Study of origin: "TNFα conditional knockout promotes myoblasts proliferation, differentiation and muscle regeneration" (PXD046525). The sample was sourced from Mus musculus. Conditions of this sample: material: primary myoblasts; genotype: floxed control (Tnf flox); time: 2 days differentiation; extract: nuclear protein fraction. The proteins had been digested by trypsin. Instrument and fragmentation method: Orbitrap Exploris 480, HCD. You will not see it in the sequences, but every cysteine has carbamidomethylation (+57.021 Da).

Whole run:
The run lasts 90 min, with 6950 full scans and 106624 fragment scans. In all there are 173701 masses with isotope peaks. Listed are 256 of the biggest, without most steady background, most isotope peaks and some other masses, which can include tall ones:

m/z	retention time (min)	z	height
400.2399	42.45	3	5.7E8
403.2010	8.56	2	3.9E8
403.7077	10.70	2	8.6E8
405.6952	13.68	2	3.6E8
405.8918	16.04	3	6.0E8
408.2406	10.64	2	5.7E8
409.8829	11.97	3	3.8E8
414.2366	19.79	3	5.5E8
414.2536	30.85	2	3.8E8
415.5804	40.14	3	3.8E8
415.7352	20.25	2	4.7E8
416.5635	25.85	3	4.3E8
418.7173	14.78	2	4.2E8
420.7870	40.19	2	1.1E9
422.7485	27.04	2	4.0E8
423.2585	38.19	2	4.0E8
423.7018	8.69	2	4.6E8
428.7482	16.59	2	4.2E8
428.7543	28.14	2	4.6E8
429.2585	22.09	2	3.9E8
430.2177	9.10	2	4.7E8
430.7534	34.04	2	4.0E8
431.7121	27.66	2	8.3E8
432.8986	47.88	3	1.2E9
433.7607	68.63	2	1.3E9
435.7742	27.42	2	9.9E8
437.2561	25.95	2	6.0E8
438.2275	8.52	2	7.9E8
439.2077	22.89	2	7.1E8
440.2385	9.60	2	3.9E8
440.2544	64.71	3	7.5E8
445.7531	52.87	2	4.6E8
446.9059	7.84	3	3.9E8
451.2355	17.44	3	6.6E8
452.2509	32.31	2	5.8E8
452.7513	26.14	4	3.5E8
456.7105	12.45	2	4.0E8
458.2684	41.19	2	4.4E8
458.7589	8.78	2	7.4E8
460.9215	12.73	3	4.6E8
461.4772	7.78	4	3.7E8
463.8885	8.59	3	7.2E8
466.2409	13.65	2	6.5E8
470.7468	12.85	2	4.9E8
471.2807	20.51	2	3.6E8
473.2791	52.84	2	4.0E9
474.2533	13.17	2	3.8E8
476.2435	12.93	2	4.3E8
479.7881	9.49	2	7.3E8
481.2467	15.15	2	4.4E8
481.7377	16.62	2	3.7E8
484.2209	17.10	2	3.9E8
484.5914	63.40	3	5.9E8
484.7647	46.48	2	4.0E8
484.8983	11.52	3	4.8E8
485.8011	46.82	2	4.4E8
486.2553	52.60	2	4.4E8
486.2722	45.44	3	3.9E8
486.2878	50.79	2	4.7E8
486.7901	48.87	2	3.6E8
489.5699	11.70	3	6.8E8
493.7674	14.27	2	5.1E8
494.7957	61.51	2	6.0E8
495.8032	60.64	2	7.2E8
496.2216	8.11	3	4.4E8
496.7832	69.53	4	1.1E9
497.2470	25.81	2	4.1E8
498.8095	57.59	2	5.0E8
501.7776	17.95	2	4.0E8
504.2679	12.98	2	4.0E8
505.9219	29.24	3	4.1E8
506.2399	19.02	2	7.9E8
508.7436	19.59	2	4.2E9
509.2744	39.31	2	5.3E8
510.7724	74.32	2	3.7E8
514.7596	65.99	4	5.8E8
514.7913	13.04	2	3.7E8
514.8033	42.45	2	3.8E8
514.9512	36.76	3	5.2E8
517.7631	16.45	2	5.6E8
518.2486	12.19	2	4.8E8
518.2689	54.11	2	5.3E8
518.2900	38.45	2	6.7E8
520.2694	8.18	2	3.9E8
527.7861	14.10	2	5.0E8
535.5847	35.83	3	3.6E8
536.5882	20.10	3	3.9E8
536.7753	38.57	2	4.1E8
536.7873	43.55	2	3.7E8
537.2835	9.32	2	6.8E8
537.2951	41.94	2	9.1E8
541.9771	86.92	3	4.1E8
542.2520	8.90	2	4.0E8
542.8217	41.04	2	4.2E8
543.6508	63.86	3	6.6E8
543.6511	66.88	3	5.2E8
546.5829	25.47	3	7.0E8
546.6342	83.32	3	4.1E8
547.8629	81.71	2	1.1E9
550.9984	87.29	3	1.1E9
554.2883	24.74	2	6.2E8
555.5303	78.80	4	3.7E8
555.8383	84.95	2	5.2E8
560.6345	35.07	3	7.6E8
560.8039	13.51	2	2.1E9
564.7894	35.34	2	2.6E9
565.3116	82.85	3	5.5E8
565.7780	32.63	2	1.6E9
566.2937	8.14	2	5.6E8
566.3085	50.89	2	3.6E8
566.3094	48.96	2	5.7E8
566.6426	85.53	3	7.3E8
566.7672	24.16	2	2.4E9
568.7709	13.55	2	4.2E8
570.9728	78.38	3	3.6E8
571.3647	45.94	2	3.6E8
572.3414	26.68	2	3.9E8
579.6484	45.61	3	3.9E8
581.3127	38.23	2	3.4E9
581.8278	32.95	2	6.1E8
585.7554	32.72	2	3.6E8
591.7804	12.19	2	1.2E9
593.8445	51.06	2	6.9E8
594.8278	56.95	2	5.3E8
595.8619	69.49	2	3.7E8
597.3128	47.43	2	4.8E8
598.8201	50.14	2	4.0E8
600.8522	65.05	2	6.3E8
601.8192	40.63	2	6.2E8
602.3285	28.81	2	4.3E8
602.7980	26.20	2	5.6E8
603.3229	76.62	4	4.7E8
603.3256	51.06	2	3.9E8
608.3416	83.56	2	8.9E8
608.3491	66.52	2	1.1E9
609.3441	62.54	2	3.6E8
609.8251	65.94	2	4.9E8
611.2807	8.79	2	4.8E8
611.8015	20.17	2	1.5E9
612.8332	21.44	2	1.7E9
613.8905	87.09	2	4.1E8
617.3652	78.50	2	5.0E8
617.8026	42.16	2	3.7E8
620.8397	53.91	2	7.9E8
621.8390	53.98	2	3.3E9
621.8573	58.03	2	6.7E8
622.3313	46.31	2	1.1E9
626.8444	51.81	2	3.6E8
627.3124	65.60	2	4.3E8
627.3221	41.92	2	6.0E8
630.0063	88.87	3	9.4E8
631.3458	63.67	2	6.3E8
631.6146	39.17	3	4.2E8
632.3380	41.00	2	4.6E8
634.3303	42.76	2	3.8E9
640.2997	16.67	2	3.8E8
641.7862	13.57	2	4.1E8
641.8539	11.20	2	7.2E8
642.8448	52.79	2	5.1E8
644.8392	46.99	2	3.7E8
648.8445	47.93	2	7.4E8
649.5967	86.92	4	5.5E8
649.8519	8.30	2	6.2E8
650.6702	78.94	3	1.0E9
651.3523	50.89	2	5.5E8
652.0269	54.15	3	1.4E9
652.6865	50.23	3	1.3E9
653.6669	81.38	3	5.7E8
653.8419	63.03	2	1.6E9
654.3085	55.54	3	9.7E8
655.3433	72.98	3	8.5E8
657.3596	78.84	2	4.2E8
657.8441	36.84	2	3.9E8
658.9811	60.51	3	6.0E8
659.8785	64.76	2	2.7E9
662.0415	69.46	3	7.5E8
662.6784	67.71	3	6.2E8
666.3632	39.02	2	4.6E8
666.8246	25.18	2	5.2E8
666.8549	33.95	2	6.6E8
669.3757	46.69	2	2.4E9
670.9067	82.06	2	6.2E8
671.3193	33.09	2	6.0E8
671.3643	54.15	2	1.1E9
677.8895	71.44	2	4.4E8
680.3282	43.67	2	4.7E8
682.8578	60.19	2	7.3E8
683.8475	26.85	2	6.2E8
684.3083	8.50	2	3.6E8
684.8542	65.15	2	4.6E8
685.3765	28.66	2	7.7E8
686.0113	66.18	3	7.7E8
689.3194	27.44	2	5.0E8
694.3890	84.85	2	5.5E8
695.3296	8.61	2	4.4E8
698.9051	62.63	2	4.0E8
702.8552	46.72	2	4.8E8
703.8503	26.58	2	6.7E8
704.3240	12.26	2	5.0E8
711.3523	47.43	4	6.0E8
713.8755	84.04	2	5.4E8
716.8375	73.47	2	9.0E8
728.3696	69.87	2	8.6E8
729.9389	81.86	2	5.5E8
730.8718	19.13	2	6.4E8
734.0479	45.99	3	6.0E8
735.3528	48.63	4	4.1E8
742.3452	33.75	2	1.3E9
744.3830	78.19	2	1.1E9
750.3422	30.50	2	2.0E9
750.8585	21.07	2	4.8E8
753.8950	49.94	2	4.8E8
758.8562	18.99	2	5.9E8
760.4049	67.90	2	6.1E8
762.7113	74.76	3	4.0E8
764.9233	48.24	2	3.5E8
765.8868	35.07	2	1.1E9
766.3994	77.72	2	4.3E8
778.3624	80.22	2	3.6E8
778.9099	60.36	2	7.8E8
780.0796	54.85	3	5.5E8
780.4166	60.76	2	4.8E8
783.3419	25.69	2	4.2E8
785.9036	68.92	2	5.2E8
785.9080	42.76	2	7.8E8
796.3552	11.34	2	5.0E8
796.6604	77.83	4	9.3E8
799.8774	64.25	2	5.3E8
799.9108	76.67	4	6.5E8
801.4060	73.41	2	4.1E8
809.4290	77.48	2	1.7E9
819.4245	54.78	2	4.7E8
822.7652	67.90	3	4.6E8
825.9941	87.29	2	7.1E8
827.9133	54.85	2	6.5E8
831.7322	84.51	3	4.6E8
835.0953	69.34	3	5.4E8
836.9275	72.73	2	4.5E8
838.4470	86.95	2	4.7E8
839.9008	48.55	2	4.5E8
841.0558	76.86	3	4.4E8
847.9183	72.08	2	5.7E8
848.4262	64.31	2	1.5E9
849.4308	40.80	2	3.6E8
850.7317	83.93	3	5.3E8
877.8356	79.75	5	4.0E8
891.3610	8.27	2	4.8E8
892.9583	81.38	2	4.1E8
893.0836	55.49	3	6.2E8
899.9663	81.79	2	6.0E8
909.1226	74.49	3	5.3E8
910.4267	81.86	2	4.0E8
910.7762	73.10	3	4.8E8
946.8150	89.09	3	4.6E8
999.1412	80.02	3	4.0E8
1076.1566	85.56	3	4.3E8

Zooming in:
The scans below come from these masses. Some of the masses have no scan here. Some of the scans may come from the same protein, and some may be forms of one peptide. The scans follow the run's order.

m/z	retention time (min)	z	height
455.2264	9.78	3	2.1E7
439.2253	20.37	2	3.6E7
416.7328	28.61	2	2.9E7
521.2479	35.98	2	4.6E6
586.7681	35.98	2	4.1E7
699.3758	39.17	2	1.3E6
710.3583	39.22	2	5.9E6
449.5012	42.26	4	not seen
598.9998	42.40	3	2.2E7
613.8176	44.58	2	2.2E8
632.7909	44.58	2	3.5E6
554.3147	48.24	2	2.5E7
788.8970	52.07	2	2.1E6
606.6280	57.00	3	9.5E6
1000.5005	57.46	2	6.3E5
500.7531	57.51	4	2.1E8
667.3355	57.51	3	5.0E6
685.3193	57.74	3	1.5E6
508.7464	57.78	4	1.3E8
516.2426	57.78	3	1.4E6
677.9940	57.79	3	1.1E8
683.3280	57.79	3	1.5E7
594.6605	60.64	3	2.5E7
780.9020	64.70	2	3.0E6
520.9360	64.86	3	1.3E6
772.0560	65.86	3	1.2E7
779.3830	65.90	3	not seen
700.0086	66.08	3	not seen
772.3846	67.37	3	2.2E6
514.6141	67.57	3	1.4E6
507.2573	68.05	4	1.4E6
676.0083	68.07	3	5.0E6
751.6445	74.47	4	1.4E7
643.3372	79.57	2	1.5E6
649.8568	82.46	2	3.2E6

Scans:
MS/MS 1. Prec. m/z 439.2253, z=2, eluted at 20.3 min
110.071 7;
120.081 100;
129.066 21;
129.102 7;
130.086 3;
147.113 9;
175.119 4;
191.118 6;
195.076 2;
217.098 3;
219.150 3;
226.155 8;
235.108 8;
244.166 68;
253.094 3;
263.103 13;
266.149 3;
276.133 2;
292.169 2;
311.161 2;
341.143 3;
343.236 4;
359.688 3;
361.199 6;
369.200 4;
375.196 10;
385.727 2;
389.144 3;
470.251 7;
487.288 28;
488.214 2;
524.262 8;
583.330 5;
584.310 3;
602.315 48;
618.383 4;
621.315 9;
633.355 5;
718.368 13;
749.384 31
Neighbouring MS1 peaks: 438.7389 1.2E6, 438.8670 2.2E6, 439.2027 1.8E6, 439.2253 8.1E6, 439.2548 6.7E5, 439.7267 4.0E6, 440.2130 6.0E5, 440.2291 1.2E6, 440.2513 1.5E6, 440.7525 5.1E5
Labelled peaks:
120.08: imm F
244.17: y2
602.32: y6
749.38: y7
487.29: y5
129.07: b2
263.10: internal FD
375.20: y7^2
147.11: y1
235.11: internal FD-CO
226.16: y2-H2O
129.10: y1-H2O
343.24: y3
584.31: y6-H2O
130.09: y1-NH3
276.13: b3
Candidate: GAFDGSVPK
Assignment confidence: high

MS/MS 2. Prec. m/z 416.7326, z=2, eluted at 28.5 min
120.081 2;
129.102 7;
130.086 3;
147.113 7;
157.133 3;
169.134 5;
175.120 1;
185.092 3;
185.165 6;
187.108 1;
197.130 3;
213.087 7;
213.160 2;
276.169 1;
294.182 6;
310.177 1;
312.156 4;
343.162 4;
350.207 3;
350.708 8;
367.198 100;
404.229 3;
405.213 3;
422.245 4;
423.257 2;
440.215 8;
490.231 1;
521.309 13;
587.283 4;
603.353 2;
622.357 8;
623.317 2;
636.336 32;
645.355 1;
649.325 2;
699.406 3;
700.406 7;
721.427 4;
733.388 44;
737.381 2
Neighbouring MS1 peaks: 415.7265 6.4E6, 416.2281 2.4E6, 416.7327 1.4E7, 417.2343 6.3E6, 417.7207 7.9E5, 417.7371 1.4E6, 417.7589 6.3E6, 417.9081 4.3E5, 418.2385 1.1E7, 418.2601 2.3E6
Labelled peaks:
367.20: y6^2
733.39: y6
636.34: y5
521.31: y4
440.22: internal PDVQ
213.09: internal PD
129.10: y1-H2O
147.11: y1
294.18: y2
169.13: a2
312.16: b3
587.28: internal PDVQF
422.25: y3
343.16: internal DVQ
197.13: b2
405.21: y3-NH3
130.09: y1-NH3
185.09: internal PD-CO
404.23: y3-H2O
120.08: imm F
490.23: internal DVQF
276.17: y2-H2O
Candidate: VPDVQFK
Assignment confidence: high

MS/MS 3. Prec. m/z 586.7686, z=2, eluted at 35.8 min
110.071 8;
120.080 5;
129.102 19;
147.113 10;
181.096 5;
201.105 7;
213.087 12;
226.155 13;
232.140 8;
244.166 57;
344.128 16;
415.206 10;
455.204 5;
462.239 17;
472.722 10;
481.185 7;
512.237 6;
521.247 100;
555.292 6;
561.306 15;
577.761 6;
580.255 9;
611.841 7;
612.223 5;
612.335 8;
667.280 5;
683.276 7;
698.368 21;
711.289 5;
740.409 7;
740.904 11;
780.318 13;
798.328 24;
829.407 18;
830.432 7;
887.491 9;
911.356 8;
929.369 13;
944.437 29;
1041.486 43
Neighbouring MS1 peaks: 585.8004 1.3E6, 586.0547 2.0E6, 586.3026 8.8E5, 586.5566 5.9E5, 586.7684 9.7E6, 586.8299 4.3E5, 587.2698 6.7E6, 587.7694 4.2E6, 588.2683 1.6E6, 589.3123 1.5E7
Labelled peaks:
521.25: y9^2
244.17: y2
1041.49: y9
944.44: y8
798.33: b7
698.37: y6
129.10: y1-H2O
829.41: y7
462.24: y4
344.13: b3
561.31: y5
780.32: b7-H2O
226.16: y2-H2O
929.37: b8
213.09: internal PD
415.21: y7^2
147.11: y1
472.72: y8^2
580.26: internal PDMHV
110.07: imm H
911.36: b8-H2O
481.19: internal PDMH
201.11: a2
512.24: y9-H2O^2
577.76: parent-H2O^2
612.22: b5
455.20: internal MHVS
Candidate: MPDMHVSMPK
Assignment confidence: high

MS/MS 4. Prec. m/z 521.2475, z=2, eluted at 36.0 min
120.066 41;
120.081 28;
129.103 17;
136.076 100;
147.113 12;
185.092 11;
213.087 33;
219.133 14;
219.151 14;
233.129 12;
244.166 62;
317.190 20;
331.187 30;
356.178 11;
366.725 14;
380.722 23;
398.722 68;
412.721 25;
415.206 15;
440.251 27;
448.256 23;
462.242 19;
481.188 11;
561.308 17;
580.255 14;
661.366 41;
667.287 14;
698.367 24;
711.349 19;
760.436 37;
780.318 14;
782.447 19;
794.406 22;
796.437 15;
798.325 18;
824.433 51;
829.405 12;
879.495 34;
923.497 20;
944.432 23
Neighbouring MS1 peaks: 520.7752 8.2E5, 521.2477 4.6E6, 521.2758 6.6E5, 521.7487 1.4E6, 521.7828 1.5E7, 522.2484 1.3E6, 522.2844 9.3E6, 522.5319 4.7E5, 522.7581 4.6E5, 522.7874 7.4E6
Against scan 3, this peptide measures about 131.04 Da lighter. The two peak together, so the shorter may have broken off the longer in the ion source. Shared peaks include that scan's y1, y2, y4, y5, y6, y7, y7^2 and y8. Shifted by that mass: that scan's b3 to 213.09 (b2 here), b5 to 481.19 (b4 here), b7 to 667.29 (b6 here), b8 to 798.33 (b7 here).
Labelled peaks:
244.17: y2
213.09: b2
698.37: y6
944.43: y8
462.24: y4
798.33: b7
129.10: y1-H2O
561.31: y5
415.21: y7^2
580.26: b5
667.29: b6
780.32: b7-H2O
829.41: y7
147.11: y1
185.09: a2
481.19: b4
Candidate: PDMHVSMPK
Assignment confidence: high

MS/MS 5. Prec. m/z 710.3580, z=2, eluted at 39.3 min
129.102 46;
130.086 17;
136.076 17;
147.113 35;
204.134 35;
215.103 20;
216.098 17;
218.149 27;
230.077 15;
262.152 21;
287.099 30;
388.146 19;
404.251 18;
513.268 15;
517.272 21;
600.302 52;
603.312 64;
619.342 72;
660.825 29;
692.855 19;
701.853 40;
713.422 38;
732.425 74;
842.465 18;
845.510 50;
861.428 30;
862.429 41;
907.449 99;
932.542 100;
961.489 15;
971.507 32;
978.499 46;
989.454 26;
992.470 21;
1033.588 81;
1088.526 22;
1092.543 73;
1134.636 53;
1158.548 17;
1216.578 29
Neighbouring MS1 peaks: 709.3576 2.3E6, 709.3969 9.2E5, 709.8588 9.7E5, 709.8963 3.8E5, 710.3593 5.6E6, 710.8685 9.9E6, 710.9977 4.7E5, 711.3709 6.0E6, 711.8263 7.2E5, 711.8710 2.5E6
Labelled peaks:
907.45: y8
1092.54: y10
603.31: y11^2
129.10: y1-H2O
701.85: parent-NH3^2
204.13: y2
147.11: y1
1216.58: b11
660.83: y12^2
989.45: b9
1088.53: b10
215.10: b2
130.09: y1-NH3
513.27: b5
Candidate: VDINAPEVEVQGK and a sodium ion in place of a proton (+21.982 Da), position not fixed by the fragments
Assignment confidence: fairly high

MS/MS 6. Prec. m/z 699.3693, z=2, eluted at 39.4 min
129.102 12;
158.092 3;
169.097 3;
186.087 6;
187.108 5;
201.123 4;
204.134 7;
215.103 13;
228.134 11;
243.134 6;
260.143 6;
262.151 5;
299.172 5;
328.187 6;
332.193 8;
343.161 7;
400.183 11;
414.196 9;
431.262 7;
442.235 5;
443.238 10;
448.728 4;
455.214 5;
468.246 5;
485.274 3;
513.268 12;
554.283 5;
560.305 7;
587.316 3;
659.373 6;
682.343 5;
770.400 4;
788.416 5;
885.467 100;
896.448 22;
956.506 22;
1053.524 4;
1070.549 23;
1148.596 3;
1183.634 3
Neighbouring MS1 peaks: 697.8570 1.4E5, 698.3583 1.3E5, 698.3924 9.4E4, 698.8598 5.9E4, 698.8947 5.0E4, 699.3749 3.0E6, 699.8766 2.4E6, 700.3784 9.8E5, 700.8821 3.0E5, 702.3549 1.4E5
Compared with scan 5, this peptide measures about 21.98 Da lighter. Shared peaks include that scan's b2, b5 and y2. Shifted by that mass: scan 5's y8 to 885.47, y10 to 1070.55.
Labelled peaks:
885.47: y8
1070.55: y10
956.51: y9
215.10: b2
129.10: y1-H2O
513.27: b5
228.13: internal IN
443.24: y8^2
414.20: internal DINA
332.19: y3
343.16: internal DIN
431.26: y4
560.31: y5
204.13: y2
659.37: y6
186.09: internal NA
328.19: b3
682.34: internal PEVEVQ
299.17: internal INA
442.24: b4
788.42: y7
554.28: internal PEVEV
455.21: internal PEVE
187.11: a2
1053.52: y10-NH3
770.40: y7-H2O
158.09: internal NA-CO
1183.63: y11
169.10: internal AP
485.27: a5
Candidate: VDINAPEVEVQGK
Assignment confidence: high

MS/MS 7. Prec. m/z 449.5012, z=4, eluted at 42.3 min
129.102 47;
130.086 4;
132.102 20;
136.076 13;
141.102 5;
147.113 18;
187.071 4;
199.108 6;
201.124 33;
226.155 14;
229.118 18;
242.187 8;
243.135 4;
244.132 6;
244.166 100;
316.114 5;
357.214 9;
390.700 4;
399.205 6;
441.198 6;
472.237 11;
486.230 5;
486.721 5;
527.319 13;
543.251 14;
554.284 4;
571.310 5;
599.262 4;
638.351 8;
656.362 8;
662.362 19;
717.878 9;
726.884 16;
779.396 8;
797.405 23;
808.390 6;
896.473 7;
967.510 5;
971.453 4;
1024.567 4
Labelled peaks:
244.17: y2
129.10: y1-H2O
201.12: a2
147.11: y1
229.12: b2
226.16: y2-H2O
472.24: internal DIKD
357.21: internal DIK
656.36: b6
638.35: b6-H2O
441.20: internal PEVD
316.11: internal EGE
130.09: y1-NH3
554.28: internal PEVDI
Candidate: VEGEIKVPEVDIKDPK
Assignment confidence: fairly high

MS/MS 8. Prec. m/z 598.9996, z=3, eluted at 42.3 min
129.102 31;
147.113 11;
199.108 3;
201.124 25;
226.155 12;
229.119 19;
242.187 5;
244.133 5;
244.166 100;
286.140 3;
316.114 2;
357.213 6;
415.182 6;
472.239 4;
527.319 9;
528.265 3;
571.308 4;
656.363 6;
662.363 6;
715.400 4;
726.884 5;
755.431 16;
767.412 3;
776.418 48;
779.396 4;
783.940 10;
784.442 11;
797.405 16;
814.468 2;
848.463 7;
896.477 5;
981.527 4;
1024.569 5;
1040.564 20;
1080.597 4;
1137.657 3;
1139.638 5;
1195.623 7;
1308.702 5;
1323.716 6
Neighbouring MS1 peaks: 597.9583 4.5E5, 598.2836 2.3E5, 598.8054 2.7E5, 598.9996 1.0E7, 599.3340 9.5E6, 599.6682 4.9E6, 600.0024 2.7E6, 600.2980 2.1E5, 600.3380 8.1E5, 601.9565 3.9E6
The same neutral mass as scan 7, at another charge and at about the same time. Shared peaks include scan 7's b2, b6, y1 and y2.
Labelled peaks:
244.17: y2
776.42: b14^2
129.10: y1-H2O
201.12: a2
1040.56: y9
229.12: b2
755.43: b7
226.16: y2-H2O
147.11: y1
784.44: y14^2 iso1
783.94: y14^2
1195.62: b11
848.46: y15^2
415.18: b4
357.21: internal DIK
656.36: b6
242.19: internal IK
1308.70: b12
1139.64: y10
472.24: internal DIKD
715.40: y6
981.53: b9
1080.60: b10
767.41: b14-H2O^2
286.14: b3
528.27: b5
814.47: y7
316.11: internal EGE
Candidate: VEGEIKVPEVDIKDPK
Assignment confidence: high

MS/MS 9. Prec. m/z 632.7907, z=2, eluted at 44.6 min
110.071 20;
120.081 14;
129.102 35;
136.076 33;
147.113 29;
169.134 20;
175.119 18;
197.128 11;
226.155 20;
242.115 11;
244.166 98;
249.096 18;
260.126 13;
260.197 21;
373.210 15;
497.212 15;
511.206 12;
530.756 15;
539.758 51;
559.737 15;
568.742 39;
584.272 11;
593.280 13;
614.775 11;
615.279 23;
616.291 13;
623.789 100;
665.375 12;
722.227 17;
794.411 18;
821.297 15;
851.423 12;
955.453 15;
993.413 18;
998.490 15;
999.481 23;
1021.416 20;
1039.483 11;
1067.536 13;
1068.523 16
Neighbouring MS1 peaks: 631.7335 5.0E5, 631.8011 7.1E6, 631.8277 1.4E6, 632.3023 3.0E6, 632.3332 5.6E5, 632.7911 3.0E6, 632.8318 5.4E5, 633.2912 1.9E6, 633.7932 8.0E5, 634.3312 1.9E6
Labelled peaks:
623.79: parent-H2O^2
244.17: y2
539.76: y10^2
129.10: y1-H2O
147.11: y1
226.16: y2-H2O
1021.42: b10
993.41: a10
722.23: b7
530.76: y10-H2O^2
821.30: b8
Candidate: GEGPEVDVSLPK with a calcium ion in place of two protons (+37.947 Da); the site is not settled
Assignment confidence: low

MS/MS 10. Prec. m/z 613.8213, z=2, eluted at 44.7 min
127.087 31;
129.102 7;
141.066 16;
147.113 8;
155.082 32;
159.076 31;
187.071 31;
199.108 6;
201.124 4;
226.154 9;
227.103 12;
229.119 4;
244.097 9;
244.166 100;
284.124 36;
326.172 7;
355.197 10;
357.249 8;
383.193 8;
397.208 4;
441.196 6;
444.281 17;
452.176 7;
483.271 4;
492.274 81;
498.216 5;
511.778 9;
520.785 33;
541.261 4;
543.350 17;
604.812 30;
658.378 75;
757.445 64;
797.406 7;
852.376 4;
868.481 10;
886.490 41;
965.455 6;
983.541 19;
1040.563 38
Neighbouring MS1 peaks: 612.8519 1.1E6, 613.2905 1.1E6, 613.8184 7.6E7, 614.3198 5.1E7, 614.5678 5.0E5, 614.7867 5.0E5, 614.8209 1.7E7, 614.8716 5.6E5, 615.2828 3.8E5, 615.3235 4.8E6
Labelled peaks:
244.17: y2
492.27: y9^2
658.38: y6
757.45: y7
886.49: y8
1040.56: y10
284.12: internal EGP
520.79: y10^2
155.08: internal GP
187.07: b2
159.08: a2
127.09: internal GP-CO
604.81: parent-H2O^2
983.54: y9
444.28: y4
543.35: y5
227.10: internal PE
868.48: y8-H2O
226.15: y2-H2O
511.78: y10-H2O^2
147.11: y1
383.19: internal GPEV
357.25: y3
129.10: y1-H2O
326.17: internal PEV
452.18: b5-H2O
965.46: b10-H2O
199.11: internal PE-CO
441.20: internal PEVD
229.12: internal EV
483.27: y9-H2O^2
201.12: internal SL
852.38: b9-H2O
Candidate: GEGPEVDVSLPK
Assignment confidence: fairly high

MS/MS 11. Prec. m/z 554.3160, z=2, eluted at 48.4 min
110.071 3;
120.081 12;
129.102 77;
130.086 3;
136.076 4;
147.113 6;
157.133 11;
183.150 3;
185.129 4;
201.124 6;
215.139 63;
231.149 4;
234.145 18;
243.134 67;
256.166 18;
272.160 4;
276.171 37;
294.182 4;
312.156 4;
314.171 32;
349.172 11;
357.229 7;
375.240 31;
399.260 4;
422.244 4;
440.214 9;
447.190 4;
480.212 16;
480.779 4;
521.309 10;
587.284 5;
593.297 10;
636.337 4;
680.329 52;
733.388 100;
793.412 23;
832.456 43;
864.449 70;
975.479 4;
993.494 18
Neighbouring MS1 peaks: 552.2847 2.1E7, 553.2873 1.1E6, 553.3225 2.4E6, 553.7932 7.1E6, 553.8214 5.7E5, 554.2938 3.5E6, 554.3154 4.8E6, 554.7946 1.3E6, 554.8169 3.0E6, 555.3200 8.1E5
Compared with scan 2, this peptide measures about 275.17 Da heavier. The peaks in common include scan 2's y1, y2, y3, y4, y5 and y6.
Labelled peaks:
733.39: y6
129.10: y1-H2O
832.46: y7
276.17: b2
375.24: b3
120.08: imm F
521.31: y4
440.21: internal PDVQ
357.23: b3-H2O
147.11: y1
587.28: internal PDVQF
422.24: y3
480.78: y8^2
636.34: y5
294.18: y2
312.16: internal VPD
130.09: y1-NH3
Candidate: FKVPDVQFK
Assignment confidence: high

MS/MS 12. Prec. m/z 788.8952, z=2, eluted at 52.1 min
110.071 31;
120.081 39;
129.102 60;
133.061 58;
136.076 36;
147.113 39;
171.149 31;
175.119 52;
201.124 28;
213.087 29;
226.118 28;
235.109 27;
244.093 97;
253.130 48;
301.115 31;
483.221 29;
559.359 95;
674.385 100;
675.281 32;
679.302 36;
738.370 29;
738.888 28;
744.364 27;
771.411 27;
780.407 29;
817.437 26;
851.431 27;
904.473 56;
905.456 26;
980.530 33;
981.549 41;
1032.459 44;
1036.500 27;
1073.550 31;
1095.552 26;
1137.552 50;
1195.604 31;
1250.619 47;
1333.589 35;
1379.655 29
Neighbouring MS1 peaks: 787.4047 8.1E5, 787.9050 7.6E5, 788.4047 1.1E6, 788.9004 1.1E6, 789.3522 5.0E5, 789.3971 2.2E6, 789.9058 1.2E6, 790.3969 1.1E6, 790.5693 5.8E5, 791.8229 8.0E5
Labelled peaks:
129.10: y1-H2O
1137.55: y10
1250.62: y11
147.11: y1
1073.55: y10-CH4SO
738.37: y13^2
Candidate: TPQISM[+15.9949]SDIDLNVK
Assignment confidence: fairly high

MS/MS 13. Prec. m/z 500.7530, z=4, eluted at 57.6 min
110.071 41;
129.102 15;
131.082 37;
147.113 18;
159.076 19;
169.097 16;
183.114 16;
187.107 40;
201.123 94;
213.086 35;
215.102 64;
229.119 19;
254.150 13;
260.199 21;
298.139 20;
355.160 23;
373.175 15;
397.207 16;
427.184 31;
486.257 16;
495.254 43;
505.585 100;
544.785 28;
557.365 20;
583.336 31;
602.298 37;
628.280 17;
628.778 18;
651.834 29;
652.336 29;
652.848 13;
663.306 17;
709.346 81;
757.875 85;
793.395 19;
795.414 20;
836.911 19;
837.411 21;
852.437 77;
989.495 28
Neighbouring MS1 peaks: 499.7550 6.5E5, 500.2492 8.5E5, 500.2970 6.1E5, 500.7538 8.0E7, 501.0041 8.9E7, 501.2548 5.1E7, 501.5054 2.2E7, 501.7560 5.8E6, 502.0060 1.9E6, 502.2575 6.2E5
Labelled peaks:
505.59: y13^3
201.12: internal IS
757.88: y13^2
709.35: b14^2
852.44: y7
215.10: b2
495.25: y8^2
110.07: imm H
187.11: a2
602.30: y10^2
131.08: internal SA-CO
213.09: internal PD
427.18: internal PDVD
583.34: y4
652.34: y11^2 iso1
651.83: y11^2
989.50: y8
544.79: y9^2
260.20: y2
837.41: y15^2 iso1
795.41: y6
229.12: internal DI
793.40: y14^2
836.91: y15^2
159.08: internal SA
147.11: y1
663.31: internal PDVDVH
169.10: internal AP
486.26: b5
397.21: b4-H2O
183.11: internal IS-H2O
129.10: y1-H2O
Candidate: VDISAPDVDVHGPDWHLK
Assignment confidence: high

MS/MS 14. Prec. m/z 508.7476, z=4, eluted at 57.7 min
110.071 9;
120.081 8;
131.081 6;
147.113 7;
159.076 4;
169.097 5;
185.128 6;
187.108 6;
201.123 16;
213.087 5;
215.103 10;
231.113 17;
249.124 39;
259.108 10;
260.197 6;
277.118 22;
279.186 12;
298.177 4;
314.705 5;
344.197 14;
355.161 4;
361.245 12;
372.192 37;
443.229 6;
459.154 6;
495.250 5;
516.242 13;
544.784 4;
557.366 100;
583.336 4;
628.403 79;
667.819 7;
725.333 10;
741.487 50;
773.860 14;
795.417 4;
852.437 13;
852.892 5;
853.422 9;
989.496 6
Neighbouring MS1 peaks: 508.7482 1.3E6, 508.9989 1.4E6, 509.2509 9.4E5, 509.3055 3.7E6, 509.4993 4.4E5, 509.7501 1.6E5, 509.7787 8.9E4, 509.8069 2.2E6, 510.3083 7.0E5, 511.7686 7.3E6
Labelled peaks:
773.86: y13^2
516.24: y13^3
852.44: y7
215.10: b2
110.07: imm H
147.11: y1
667.82: y11^2
260.20: y2
459.15: internal PDMD
989.50: y8
187.11: a2
495.25: y8^2
852.89: y15^2
544.78: y9^2
583.34: y4
795.42: y6
Candidate: VDISAPDMDVHGPDWHLK
Assignment confidence: high
Probably mixed in: EFIAPVTLK/2 at m/z 509.30, with b2 277.12, y3 361.25, y5 557.37, y6 628.40, y7 741.49

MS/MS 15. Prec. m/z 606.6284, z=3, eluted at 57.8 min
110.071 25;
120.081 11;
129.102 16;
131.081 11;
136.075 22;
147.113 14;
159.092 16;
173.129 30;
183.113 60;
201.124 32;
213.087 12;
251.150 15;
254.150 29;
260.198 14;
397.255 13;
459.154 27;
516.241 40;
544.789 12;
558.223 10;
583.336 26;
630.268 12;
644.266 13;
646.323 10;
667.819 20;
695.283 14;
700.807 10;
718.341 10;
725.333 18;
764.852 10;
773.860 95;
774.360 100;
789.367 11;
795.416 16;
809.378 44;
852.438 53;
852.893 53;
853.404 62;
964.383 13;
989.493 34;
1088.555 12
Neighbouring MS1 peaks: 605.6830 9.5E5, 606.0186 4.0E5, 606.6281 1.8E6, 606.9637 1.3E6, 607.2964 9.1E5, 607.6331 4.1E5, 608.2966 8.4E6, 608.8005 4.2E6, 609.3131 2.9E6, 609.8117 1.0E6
Compared with scan 14, the neutral mass is about 214.10 Da lighter. The peaks in common include that scan's y6, y7, y8, y9^2, y11^2, y13^2, y13^3 and y15^2.
Labelled peaks:
774.36: y13^2 iso1
773.86: y13^2
183.11: b2-H2O
852.44: y7
852.89: y15^2
809.38: y14^2
516.24: y13^3
989.49: y8
201.12: b2
173.13: a2
254.15: b3-H2O
459.15: internal PDMD
583.34: y4
110.07: imm H
667.82: y11^2
725.33: y12^2
129.10: y1-H2O
159.09: imm W
795.42: y6
251.15: internal HL
695.28: internal PDMDVH
260.20: y2
147.11: y1
397.26: y3
544.79: y9^2
213.09: internal PD
1088.56: y9
764.85: y13-H2O^2
558.22: internal PDMDV
Candidate: ISAPDMDVHGPDWHLK
Assignment confidence: high

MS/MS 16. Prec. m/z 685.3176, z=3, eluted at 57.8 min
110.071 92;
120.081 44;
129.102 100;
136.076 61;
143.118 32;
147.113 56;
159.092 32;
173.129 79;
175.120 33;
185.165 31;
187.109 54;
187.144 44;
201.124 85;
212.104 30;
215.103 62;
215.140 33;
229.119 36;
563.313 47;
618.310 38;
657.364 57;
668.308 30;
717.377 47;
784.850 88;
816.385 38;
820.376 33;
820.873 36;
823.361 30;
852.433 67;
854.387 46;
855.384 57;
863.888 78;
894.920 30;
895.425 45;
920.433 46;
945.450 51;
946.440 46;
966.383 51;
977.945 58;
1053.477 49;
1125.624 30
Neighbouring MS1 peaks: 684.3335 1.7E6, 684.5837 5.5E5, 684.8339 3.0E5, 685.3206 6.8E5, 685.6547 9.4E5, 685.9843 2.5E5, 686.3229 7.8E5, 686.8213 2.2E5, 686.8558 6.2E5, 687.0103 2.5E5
Labelled peaks:
129.10: y1-H2O
110.07: imm H
784.85: y13^2
863.89: y15^2
852.43: y7
215.10: b2
977.95: y17^2
855.38: y15-NH3^2
147.11: y1
187.11: a2
966.38: b9
920.43: y16^2
820.87: y14^2 iso1
820.38: y14^2
159.09: imm W
Candidate: VDISAPDMDVHGPDWHLK with a sodium ion in place of a proton (+21.982 Da); the site is not settled
Assignment confidence: low

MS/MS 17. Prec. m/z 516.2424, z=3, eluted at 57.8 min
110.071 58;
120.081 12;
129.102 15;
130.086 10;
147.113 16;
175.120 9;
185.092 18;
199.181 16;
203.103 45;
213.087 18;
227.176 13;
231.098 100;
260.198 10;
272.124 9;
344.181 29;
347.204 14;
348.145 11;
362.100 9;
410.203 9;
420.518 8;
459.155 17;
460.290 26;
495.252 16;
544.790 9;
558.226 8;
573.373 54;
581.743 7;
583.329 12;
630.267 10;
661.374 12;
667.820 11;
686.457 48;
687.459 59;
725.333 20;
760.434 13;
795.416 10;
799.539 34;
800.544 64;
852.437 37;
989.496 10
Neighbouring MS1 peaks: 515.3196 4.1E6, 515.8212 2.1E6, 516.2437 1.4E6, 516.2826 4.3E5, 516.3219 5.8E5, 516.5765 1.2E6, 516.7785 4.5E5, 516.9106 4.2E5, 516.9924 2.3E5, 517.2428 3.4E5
Compared with scan 15, the neutral mass is about 271.16 Da lighter. Shared peaks include that scan's y1, y2, y6, y7, y8, y9^2, y11^2 and y12^2.
Labelled peaks:
110.07: imm H
852.44: y7
725.33: y12^2
185.09: a2
213.09: b2
459.16: b4
495.25: y8^2
147.11: y1
129.10: y1-H2O
667.82: y11^2
348.15: b6^2
795.42: y6
260.20: y2
130.09: y1-NH3
989.50: y8
544.79: y9^2
362.10: internal DMD
558.23: b5
Candidate: PDMDVHGPDWHLK
Assignment confidence: high

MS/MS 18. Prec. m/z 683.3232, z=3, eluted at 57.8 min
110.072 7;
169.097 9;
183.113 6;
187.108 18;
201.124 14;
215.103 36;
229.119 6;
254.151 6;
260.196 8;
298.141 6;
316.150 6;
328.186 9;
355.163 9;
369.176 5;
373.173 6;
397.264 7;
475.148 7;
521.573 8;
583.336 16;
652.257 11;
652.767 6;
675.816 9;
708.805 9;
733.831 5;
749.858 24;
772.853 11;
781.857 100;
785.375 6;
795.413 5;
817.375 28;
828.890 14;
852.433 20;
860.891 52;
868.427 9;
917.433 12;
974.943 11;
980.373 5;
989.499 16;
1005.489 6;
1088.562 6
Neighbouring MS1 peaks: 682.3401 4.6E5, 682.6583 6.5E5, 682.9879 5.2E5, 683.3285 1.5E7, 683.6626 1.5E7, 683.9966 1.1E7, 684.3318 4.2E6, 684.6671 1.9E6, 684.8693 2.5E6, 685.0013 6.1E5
Compared with scan 14, this peptide measures about 15.99 Da heavier. The peaks in common include that scan's b2, y2, y4, y6, y7 and y8. Moved by the same mass, divided by the ion's charge: that scan's y13^2 to 781.86, y15^2 to 860.89.
Labelled peaks:
781.86: y13^2
860.89: y15^2
215.10: b2
817.38: y14^2
749.86: y13-CH4SO^2
852.43: y7
187.11: a2
583.34: y4
989.50: y8
201.12: internal IS
828.89: y15-CH4SO^2
917.43: y16^2
772.85: y13-H2O^2
974.94: y17^2
169.10: internal AP
328.19: b3
260.20: y2
110.07: imm H
475.15: internal PDM[+15.9949]D
785.38: y14-CH4SO^2
183.11: internal IS-H2O
229.12: internal DI
298.14: internal DIS-H2O
316.15: internal DIS
1088.56: y9
795.41: y6
Candidate: VDISAPDM[+15.9949]DVHGPDWHLK
Assignment confidence: high

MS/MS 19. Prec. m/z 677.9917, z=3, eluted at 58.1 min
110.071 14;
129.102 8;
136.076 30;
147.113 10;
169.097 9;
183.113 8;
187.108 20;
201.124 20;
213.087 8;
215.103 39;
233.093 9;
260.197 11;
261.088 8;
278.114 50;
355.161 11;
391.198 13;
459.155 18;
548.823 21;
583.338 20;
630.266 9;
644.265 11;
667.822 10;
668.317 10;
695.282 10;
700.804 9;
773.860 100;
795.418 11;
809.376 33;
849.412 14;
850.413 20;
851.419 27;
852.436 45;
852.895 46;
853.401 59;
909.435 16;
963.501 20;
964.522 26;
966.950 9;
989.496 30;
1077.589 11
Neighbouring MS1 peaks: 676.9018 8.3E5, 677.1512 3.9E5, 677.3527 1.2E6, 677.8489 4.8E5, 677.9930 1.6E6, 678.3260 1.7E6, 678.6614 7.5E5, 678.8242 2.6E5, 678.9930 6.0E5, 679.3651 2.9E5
Same neutral mass as scan 14, at another charge and at about the same time. Shared peaks include scan 14's y2, y4, y6, y7, y8, y11^2, y13^2 and y15^2.
Labelled peaks:
773.86: y13^2
853.40: y15^2 iso1
852.90: y15^2
852.44: y7
215.10: b2
809.38: y14^2
989.50: y8
583.34: y4
201.12: internal IS
187.11: a2
459.16: internal PDMD
909.44: y16^2
110.07: imm H
260.20: y2
795.42: y6
147.11: y1
695.28: internal PDMDVH
667.82: y11^2
966.95: y17^2
169.10: internal AP
183.11: internal IS-H2O
213.09: internal PD
129.10: y1-H2O
Candidate: VDISAPDMDVHGPDWHLK
Assignment confidence: high

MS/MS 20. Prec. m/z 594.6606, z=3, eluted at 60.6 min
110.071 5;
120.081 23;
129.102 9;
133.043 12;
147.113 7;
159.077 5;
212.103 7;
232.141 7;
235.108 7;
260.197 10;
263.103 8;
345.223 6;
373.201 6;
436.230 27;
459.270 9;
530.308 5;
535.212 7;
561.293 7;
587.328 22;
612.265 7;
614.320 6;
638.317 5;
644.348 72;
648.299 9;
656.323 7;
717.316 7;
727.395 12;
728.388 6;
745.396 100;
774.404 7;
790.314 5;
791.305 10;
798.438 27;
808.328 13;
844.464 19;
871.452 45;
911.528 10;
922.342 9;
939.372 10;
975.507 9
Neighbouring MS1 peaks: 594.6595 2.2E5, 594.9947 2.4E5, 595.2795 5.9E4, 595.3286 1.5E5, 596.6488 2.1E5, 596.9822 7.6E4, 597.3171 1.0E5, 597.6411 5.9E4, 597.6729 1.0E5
Labelled peaks:
871.45: y8
436.23: y8^2
798.44: b8
727.40: b7
911.53: b9
260.20: y2
129.10: y1-H2O
774.40: y7
147.11: y1
612.27: internal PNVEGD
561.29: y5
614.32: b6
Candidate: VKGDVDLALPNVEGDLK
Assignment confidence: high

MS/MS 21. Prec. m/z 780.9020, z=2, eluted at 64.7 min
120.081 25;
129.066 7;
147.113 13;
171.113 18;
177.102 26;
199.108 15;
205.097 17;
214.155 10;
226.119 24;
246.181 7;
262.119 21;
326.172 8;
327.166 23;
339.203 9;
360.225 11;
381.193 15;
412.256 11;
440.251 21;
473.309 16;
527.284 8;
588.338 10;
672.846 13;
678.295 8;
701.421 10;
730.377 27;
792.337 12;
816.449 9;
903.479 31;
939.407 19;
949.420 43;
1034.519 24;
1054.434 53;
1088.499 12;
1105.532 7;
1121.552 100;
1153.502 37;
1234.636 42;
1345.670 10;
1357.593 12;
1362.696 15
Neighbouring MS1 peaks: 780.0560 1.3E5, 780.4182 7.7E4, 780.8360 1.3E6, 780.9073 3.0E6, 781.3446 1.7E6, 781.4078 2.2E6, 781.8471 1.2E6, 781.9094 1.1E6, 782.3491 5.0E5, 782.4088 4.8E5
Against scan 12, the neutral mass is about 15.99 Da lighter. The peaks in common include scan 12's y1. Shifted by that mass, divided by the ion's charge: scan 12's y10 to 1121.55, y11 to 1234.64, y13^2 to 730.38.
Labelled peaks:
1121.55: y10
1234.64: y11
903.48: y8
730.38: y13^2
226.12: internal PQ
1034.52: y9
327.17: b3
440.25: b4
171.11: a2
473.31: y4
1362.70: y12
199.11: b2
147.11: y1
672.85: y12-H2O^2
1088.50: b10
360.23: y3
412.26: a4
588.34: y5
1345.67: y12-NH3
701.42: y6
339.20: internal PQI
816.45: y7
527.28: b5
246.18: y2
Candidate: TPQISMSDIDLNVK
Assignment confidence: high
Probably mixed in: GFGFVDFNSEEDAK/2 at m/z 781.34, with b2 205.10, b3 262.12, y6 678.30, y7 792.34, y8 939.41, y9 1054.43, y10 1153.50, y12 1357.59

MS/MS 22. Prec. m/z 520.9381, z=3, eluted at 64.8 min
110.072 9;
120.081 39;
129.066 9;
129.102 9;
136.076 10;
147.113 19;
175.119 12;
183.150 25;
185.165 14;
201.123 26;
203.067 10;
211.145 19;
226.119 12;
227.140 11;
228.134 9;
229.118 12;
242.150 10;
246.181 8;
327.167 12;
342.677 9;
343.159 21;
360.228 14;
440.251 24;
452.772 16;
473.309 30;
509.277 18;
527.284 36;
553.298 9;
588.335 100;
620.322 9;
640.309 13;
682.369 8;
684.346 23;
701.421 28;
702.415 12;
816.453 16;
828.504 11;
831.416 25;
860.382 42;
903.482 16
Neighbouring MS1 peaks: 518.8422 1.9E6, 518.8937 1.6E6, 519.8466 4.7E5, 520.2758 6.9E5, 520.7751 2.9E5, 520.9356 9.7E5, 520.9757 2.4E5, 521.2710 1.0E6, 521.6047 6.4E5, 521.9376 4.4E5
Same neutral mass as scan 21, at another charge and at about the same time. The peaks in common include scan 21's y1, y2, y3, y4, y5, y6, y7 and y8.
Labelled peaks:
588.34: y5
860.38: b8
527.28: b5
473.31: y4
701.42: y6
201.12: internal IS
440.25: b4
147.11: y1
509.28: b5-H2O
903.48: y8
816.45: y7
360.23: y3
640.31: b6-H2O
226.12: internal PQ
229.12: internal DI
327.17: b3
203.07: internal SD
242.15: internal QI
228.13: internal LN
129.10: y1-H2O
246.18: y2
Candidate: TPQISMSDIDLNVK
Assignment confidence: high

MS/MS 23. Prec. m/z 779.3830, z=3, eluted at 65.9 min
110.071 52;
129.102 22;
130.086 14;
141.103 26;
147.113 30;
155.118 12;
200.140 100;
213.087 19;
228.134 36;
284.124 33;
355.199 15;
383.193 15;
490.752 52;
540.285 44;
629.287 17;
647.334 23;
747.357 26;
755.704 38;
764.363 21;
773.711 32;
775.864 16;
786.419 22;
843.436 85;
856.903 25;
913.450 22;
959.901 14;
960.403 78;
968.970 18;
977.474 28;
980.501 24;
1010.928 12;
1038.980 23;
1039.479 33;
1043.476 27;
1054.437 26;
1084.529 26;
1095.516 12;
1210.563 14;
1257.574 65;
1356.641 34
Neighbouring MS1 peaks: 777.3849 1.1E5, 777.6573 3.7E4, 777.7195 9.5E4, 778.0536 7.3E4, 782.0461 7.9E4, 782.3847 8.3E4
Labelled peaks:
200.14: internal VQ-CO
843.44: y7
1257.57: b12
490.75: y8^2
110.07: imm H
540.29: y9^2
755.70: y20^3
228.13: internal VQ
1356.64: b13
284.12: b3
1039.48: b19^2 iso1
773.71: parent-NH3^3
147.11: y1
977.47: y17^2
1043.48: b10
1084.53: y19^2
141.10: a2
747.36: b14^2
856.90: y15^2
980.50: y8
647.33: y11^2
1038.98: b19^2
913.45: y16^2
129.10: y1-H2O
786.42: y6
764.36: y13^2
213.09: internal PD
968.97: y17-NH3^2
775.86: b15^2
355.20: a4
383.19: b4
130.09: y1-NH3
1095.52: b20^2
Candidate: APDVQLNAPDVDVHGPEWNLK with a sodium ion in place of a proton (+21.982 Da); the site is not settled
Assignment confidence: fairly high

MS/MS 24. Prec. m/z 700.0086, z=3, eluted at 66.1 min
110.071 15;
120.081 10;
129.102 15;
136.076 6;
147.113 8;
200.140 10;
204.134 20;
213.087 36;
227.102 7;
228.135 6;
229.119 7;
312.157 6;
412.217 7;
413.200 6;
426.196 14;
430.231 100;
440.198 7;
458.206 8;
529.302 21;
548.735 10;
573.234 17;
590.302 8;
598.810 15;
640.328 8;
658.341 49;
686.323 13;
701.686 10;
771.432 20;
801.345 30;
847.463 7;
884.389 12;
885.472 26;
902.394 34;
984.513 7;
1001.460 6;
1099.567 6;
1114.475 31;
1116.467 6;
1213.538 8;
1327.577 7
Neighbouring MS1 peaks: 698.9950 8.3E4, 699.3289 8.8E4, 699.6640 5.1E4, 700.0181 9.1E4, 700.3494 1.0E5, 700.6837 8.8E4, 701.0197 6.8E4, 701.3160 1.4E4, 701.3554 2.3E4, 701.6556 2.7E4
Labelled peaks:
430.23: y4
658.34: y6
213.09: internal PD
902.39: b8
1114.48: b10
801.35: b7
885.47: y8
529.30: y5
204.13: y2
771.43: y7
573.23: b5
129.10: y1-H2O
598.81: y11^2
426.20: internal PDVN
686.32: b6
884.39: b8-H2O
200.14: internal NI-CO
590.30: y11-NH3^2
147.11: y1
458.21: b4
640.33: y6-H2O
1213.54: b11
412.22: y4-H2O
227.10: internal PE
229.12: internal DI
1327.58: b12
440.20: b4-H2O
312.16: internal PDV
228.14: internal NI
413.20: y4-NH3
1099.57: y10
Candidate: CPTVDIDTPDVNIEVPEGK
Assignment confidence: high

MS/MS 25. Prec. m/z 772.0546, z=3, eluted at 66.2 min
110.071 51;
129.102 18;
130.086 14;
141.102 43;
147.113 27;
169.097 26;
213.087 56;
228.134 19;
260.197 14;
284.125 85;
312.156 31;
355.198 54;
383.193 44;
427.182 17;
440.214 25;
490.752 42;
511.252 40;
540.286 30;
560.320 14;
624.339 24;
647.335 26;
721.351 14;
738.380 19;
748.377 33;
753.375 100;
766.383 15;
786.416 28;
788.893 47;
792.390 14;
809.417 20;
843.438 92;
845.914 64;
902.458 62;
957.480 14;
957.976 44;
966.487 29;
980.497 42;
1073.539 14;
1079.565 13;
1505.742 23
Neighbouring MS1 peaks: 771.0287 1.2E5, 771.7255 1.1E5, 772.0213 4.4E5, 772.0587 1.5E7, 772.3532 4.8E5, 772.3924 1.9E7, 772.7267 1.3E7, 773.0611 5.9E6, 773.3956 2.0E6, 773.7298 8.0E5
Against scan 23, this peptide measures about 21.99 Da lighter. The peaks in common include scan 23's b4, y1, y6, y7, y8, y8^2, y9^2 and y11^2. Shifted by that mass, divided by the ion's charge: scan 23's y13^2 to 753.38, y15^2 to 845.91, y16^2 to 902.46, y17^2 to 966.49, y19^2 to 1073.54.
Labelled peaks:
753.38: y13^2
843.44: y7
284.13: b3
845.91: y15^2
902.46: y16^2
213.09: internal PD
355.20: a4
110.07: imm H
788.89: y14^2
957.98: y17-NH3^2
383.19: b4
141.10: a2
980.50: y8
490.75: y8^2
511.25: b5
748.38: y20^3
312.16: internal PDV
540.29: y9^2
966.49: y17^2
786.42: y6
147.11: y1
169.10: b2
647.34: y11^2
440.21: internal PDVQ
624.34: b6
1505.74: y13
809.42: b8
228.13: internal VQ
738.38: b7
129.10: y1-H2O
427.18: internal PDVD
766.38: parent-NH3^3
721.35: b7-NH3
130.09: y1-NH3
260.20: y2
560.32: y4
957.48: y17-H2O^2
792.39: b8-NH3
1073.54: y19^2
1079.57: y9
Candidate: APDVQLNAPDVDVHGPEWNLK
Assignment confidence: high

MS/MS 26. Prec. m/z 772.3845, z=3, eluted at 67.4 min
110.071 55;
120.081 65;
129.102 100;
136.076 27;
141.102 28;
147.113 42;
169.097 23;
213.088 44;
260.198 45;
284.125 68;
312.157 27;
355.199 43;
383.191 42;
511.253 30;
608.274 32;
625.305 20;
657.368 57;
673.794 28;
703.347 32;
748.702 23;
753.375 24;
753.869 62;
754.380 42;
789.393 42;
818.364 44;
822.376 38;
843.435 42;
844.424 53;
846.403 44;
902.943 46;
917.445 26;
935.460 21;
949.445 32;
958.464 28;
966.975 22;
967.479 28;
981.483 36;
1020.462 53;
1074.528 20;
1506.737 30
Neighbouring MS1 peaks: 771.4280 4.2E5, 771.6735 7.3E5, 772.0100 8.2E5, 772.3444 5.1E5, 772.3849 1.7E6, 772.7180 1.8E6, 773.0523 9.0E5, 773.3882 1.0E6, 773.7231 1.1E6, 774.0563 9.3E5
Relative to scan 25, this peptide measures about 0.99 Da heavier. Recurring here: scan 25's b2, b3, b4, b5, y1 and y2. Shifted by that mass, divided by the ion's charge: that scan's y7 to 844.42, y8 to 981.48, y13 to 1506.74, y13^2 to 753.87, y14^2 to 789.39.
Labelled peaks:
129.10: y1-H2O
284.13: b3
753.87: y13^2
110.07: imm H
844.42: y7
902.94: y16^2
260.20: y2
846.40: y15^2
213.09: internal PD
355.20: a4
147.11: y1
383.19: b4
789.39: y14^2
981.48: y8
1506.74: y13
511.25: b5
967.48: y17^2 iso1
141.10: a2
958.46: y17-NH3^2
312.16: internal PDV
748.70: y20^3
169.10: b2
966.98: y17^2
Candidate: APDVQLNAPDVDVHGPEWN[+0.9840]LK
Assignment confidence: fairly high

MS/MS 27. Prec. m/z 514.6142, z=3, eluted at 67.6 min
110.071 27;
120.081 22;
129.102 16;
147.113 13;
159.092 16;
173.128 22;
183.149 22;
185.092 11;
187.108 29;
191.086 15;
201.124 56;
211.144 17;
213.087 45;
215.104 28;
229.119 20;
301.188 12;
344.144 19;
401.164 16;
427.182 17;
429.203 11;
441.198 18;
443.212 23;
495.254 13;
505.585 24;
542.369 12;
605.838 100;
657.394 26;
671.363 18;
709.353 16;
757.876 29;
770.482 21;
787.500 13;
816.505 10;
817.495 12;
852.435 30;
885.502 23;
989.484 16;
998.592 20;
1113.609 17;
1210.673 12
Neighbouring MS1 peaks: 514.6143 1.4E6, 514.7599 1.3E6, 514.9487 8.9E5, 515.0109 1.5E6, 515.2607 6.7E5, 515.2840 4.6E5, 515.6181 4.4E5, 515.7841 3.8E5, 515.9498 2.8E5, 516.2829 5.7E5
Labelled peaks:
605.84: y11^2
201.12: b2
443.21: internal DVDL
173.13: a2
998.59: y9
671.36: y12^2
1113.61: y10
427.18: internal PDVD
129.10: y1-H2O
147.11: y1
1210.67: y11
301.19: y3
542.37: y5
Candidate: ISMPDVDLELKGPK
Assignment confidence: high

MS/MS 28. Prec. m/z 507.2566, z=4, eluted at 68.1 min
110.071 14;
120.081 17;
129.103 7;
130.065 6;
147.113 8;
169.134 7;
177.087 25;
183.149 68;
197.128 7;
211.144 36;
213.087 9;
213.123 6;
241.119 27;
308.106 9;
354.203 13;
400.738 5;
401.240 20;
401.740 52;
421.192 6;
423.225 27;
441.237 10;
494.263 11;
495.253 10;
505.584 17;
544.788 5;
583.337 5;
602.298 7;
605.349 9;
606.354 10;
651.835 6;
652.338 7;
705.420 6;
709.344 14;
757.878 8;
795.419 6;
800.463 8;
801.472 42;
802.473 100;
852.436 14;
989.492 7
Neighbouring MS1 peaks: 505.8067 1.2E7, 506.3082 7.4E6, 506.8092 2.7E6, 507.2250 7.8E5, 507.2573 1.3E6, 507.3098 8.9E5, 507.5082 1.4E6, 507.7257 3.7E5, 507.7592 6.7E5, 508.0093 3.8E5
Relative to scan 13, the neutral mass is about 26.01 Da heavier. Recurring here: that scan's y7, y8, y8^2, y9^2, y10^2, y11^2, y13^2 and y13^3. Shifted by that mass: scan 13's b2 to 241.12.
Labelled peaks:
241.12: b2
423.23: b4-H2O
505.58: y13^3
110.07: imm H
852.44: y7
709.34: y12^2
354.20: b3
494.26: b5-H2O
495.25: y8^2
441.24: b4
757.88: y13^2
147.11: y1
652.34: y11^2 iso1
602.30: y10^2
129.10: y1-H2O
989.49: y8
795.42: y6
651.84: y11^2
213.12: a2
583.34: y4
544.79: y9^2
Candidate: [+26.0157]-VDISAPDVDVHGPDWHLK
Assignment confidence: fairly high

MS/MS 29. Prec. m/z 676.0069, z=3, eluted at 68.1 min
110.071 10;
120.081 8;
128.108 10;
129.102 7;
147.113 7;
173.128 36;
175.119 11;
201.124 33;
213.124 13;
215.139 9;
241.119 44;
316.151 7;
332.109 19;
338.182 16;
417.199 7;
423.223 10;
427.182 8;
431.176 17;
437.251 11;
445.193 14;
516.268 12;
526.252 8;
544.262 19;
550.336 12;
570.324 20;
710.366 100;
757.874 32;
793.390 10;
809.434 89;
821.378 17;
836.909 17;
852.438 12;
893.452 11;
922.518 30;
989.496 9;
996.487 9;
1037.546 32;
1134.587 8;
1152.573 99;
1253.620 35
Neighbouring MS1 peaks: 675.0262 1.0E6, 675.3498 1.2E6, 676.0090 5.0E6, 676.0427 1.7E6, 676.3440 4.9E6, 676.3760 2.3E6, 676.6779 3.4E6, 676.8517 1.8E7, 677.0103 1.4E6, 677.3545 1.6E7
Labelled peaks:
241.12: b2
757.87: y13^2
836.91: y15^2
213.12: a2
852.44: y7
893.45: y16^2
793.39: y14^2
110.07: imm H
423.22: b4-H2O
989.50: y8
147.11: y1
129.10: y1-H2O
Candidate: [+26.0157]-VDISAPDVDVHGPDWHLK
Assignment confidence: very low

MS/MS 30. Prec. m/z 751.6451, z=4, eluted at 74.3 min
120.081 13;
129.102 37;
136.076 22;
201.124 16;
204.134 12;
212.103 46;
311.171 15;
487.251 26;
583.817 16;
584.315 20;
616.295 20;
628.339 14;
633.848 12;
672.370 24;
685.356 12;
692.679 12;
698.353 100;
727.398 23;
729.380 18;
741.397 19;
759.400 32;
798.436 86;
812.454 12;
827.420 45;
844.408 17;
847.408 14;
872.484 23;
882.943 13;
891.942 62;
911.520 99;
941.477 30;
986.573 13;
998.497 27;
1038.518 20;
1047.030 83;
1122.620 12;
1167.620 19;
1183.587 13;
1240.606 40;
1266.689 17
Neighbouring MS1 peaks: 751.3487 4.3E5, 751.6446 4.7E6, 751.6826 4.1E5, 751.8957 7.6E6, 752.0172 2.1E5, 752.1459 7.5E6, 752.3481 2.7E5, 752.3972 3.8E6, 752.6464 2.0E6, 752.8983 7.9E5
Against scan 20, the neutral mass is about 1221.59 Da heavier. The peaks in common include that scan's b7, b8 and b9. Shifted by that mass, divided by the ion's charge: that scan's y8^2 to 1047.03 (y20^2 here).
Labelled peaks:
698.35: y20^3
911.52: b9
798.44: b8
1047.03: y20^2
891.94: y17^2
212.10: internal PN
827.42: y16^2
1240.61: y12
129.10: y1-H2O
941.48: y18^2
998.50: y19^2
487.25: y5
727.40: b7
616.30: y6
1038.52: y20-NH3^2
741.40: y14^2
729.38: y7
844.41: y8
311.17: internal PNV
1183.59: y11
882.94: y17-H2O^2
204.13: y2
1122.62: b11
Candidate: VKGDVDLALPNVEGDLKGPEIDIEGPEGK
Assignment confidence: high

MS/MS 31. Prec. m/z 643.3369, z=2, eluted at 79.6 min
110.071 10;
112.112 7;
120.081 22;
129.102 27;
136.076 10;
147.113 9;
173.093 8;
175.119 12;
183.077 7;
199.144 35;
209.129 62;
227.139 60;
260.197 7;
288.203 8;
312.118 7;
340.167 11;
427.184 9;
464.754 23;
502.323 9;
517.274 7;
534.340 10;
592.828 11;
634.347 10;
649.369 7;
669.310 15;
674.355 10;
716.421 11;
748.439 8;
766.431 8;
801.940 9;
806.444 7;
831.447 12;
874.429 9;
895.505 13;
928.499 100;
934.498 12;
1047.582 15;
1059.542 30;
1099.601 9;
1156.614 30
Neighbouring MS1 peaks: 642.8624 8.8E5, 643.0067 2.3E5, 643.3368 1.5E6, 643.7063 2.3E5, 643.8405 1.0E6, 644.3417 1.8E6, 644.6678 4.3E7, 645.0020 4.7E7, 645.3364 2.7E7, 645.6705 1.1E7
Labelled peaks:
928.50: y8
209.13: b2-H2O
227.14: b2
199.14: a2
1059.54: y9
129.10: y1-H2O
464.75: y8^2
669.31: internal PDVDLE
831.45: y7
716.42: y6
340.17: b3-H2O
427.18: internal PDVD
502.32: y4
147.11: y1
112.11: a1
260.20: y2
Candidate: [+26.0157]-ISMPDVDLELK
Assignment confidence: fairly high

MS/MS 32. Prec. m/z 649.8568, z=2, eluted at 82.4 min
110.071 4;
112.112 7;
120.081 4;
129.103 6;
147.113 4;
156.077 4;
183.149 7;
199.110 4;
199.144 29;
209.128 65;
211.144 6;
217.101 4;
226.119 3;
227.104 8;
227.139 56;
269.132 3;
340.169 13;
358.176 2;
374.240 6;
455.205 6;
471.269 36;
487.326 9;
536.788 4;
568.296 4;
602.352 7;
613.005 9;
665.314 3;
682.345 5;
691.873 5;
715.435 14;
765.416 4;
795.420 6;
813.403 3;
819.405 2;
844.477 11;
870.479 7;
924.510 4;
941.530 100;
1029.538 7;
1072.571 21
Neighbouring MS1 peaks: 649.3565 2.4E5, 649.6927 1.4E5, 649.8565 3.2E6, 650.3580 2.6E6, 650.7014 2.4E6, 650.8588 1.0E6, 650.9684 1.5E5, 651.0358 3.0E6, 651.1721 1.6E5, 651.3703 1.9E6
Labelled peaks:
941.53: y8
209.13: b2-H2O
227.14: b2
471.27: y8^2
199.14: a2
1072.57: y9
715.44: y6
340.17: b3-H2O
844.48: y7
487.33: y4
227.10: internal PE
602.35: y5
112.11: a1
374.24: y3
129.10: y1-H2O
682.35: internal PEIDLN
924.51: y8-NH3
199.11: internal PE-CO
536.79: y9^2
147.11: y1
568.30: internal PEIDL
358.18: b3
Candidate: [+26.0157]-ISMPEIDLNLK
Assignment confidence: fairly high

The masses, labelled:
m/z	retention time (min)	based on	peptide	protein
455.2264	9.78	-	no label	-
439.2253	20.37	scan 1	GAFDGSVPK	Ahnak
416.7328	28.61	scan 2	VPDVQFK	Ahnak
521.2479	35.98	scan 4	PDMHVSMPK	Ahnak
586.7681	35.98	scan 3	MPDMHVSMPK	Ahnak
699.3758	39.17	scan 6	VDINAPEVEVQGK	Ahnak
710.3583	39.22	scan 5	VDINAPEVEVQGK with a sodium ion in place of a proton (+21.982 Da) (unlocalised)	Ahnak
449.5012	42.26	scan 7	VEGEIKVPEVDIKDPK	Ahnak
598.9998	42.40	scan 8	VEGEIKVPEVDIKDPK	Ahnak
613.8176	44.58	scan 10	GEGPEVDVSLPK	Ahnak
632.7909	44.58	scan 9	GEGPEVDVSLPK with a calcium ion in place of two protons (+37.947 Da) (unlocalised) (only a guess)	Ahnak, if the peptide is right
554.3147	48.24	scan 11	FKVPDVQFK	Ahnak
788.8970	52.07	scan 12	TPQISM[+15.9949]SDIDLNVK	Ahnak
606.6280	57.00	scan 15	ISAPDMDVHGPDWHLK	Ahnak
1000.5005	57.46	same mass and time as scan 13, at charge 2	VDISAPDVDVHGPDWHLK	Ahnak
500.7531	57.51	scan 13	VDISAPDVDVHGPDWHLK	Ahnak
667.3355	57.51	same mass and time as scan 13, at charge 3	VDISAPDVDVHGPDWHLK	Ahnak
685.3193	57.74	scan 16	VDISAPDMDVHGPDWHLK with a sodium ion in place of a proton (+21.982 Da) (unlocalised) (only a guess)	Ahnak, if the peptide is right
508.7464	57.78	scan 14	VDISAPDMDVHGPDWHLK	Ahnak
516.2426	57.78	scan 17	PDMDVHGPDWHLK	Ahnak
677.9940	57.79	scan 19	VDISAPDMDVHGPDWHLK	Ahnak
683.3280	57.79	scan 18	VDISAPDM[+15.9949]DVHGPDWHLK	Ahnak
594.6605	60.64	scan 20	VKGDVDLALPNVEGDLK	Ahnak
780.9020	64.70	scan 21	TPQISMSDIDLNVK	Ahnak
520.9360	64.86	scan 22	TPQISMSDIDLNVK	Ahnak
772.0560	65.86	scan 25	APDVQLNAPDVDVHGPEWNLK	Ahnak
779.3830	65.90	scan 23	APDVQLNAPDVDVHGPEWNLK + a sodium ion in place of a proton (+21.982 Da) (site open)	Ahnak
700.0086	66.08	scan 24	CPTVDIDTPDVNIEVPEGK	Ahnak
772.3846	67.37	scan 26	APDVQLNAPDVDVHGPEWN[+0.9840]LK	Ahnak
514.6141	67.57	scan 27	ISMPDVDLELKGPK	Ahnak
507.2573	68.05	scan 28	[+26.0157]-VDISAPDVDVHGPDWHLK	Ahnak
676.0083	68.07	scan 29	[+26.0157]-VDISAPDVDVHGPDWHLK (only a guess)	Ahnak, if the peptide is right
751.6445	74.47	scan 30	VKGDVDLALPNVEGDLKGPEIDIEGPEGK	Ahnak
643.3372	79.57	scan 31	[+26.0157]-ISMPDVDLELK	Ahnak
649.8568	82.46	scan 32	[+26.0157]-ISMPEIDLNLK	Ahnak

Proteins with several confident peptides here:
- Scans 1, 2, 3, 4, 5, 6, 7, 8, 10, 11, 12, 13, 14, 15, 17, 18, 19, 20, 21, 22, 23, 24, 25, 26, 27, 28, 30, 31 and 32: 20 peptides of AHNAK nucleoprotein (Ahnak, E9Q616). These scans cover residues 3011-3031, 3113-3125, 3181-3201, 3345-3356, 3552-3567, 4076-4093, 4201-4219, 4251-4279, 4285-4307, 4412-4429, 4627-4640 and 4643-4651 of its 5656 residues. Scans 9, 16 and 29 may belong here too.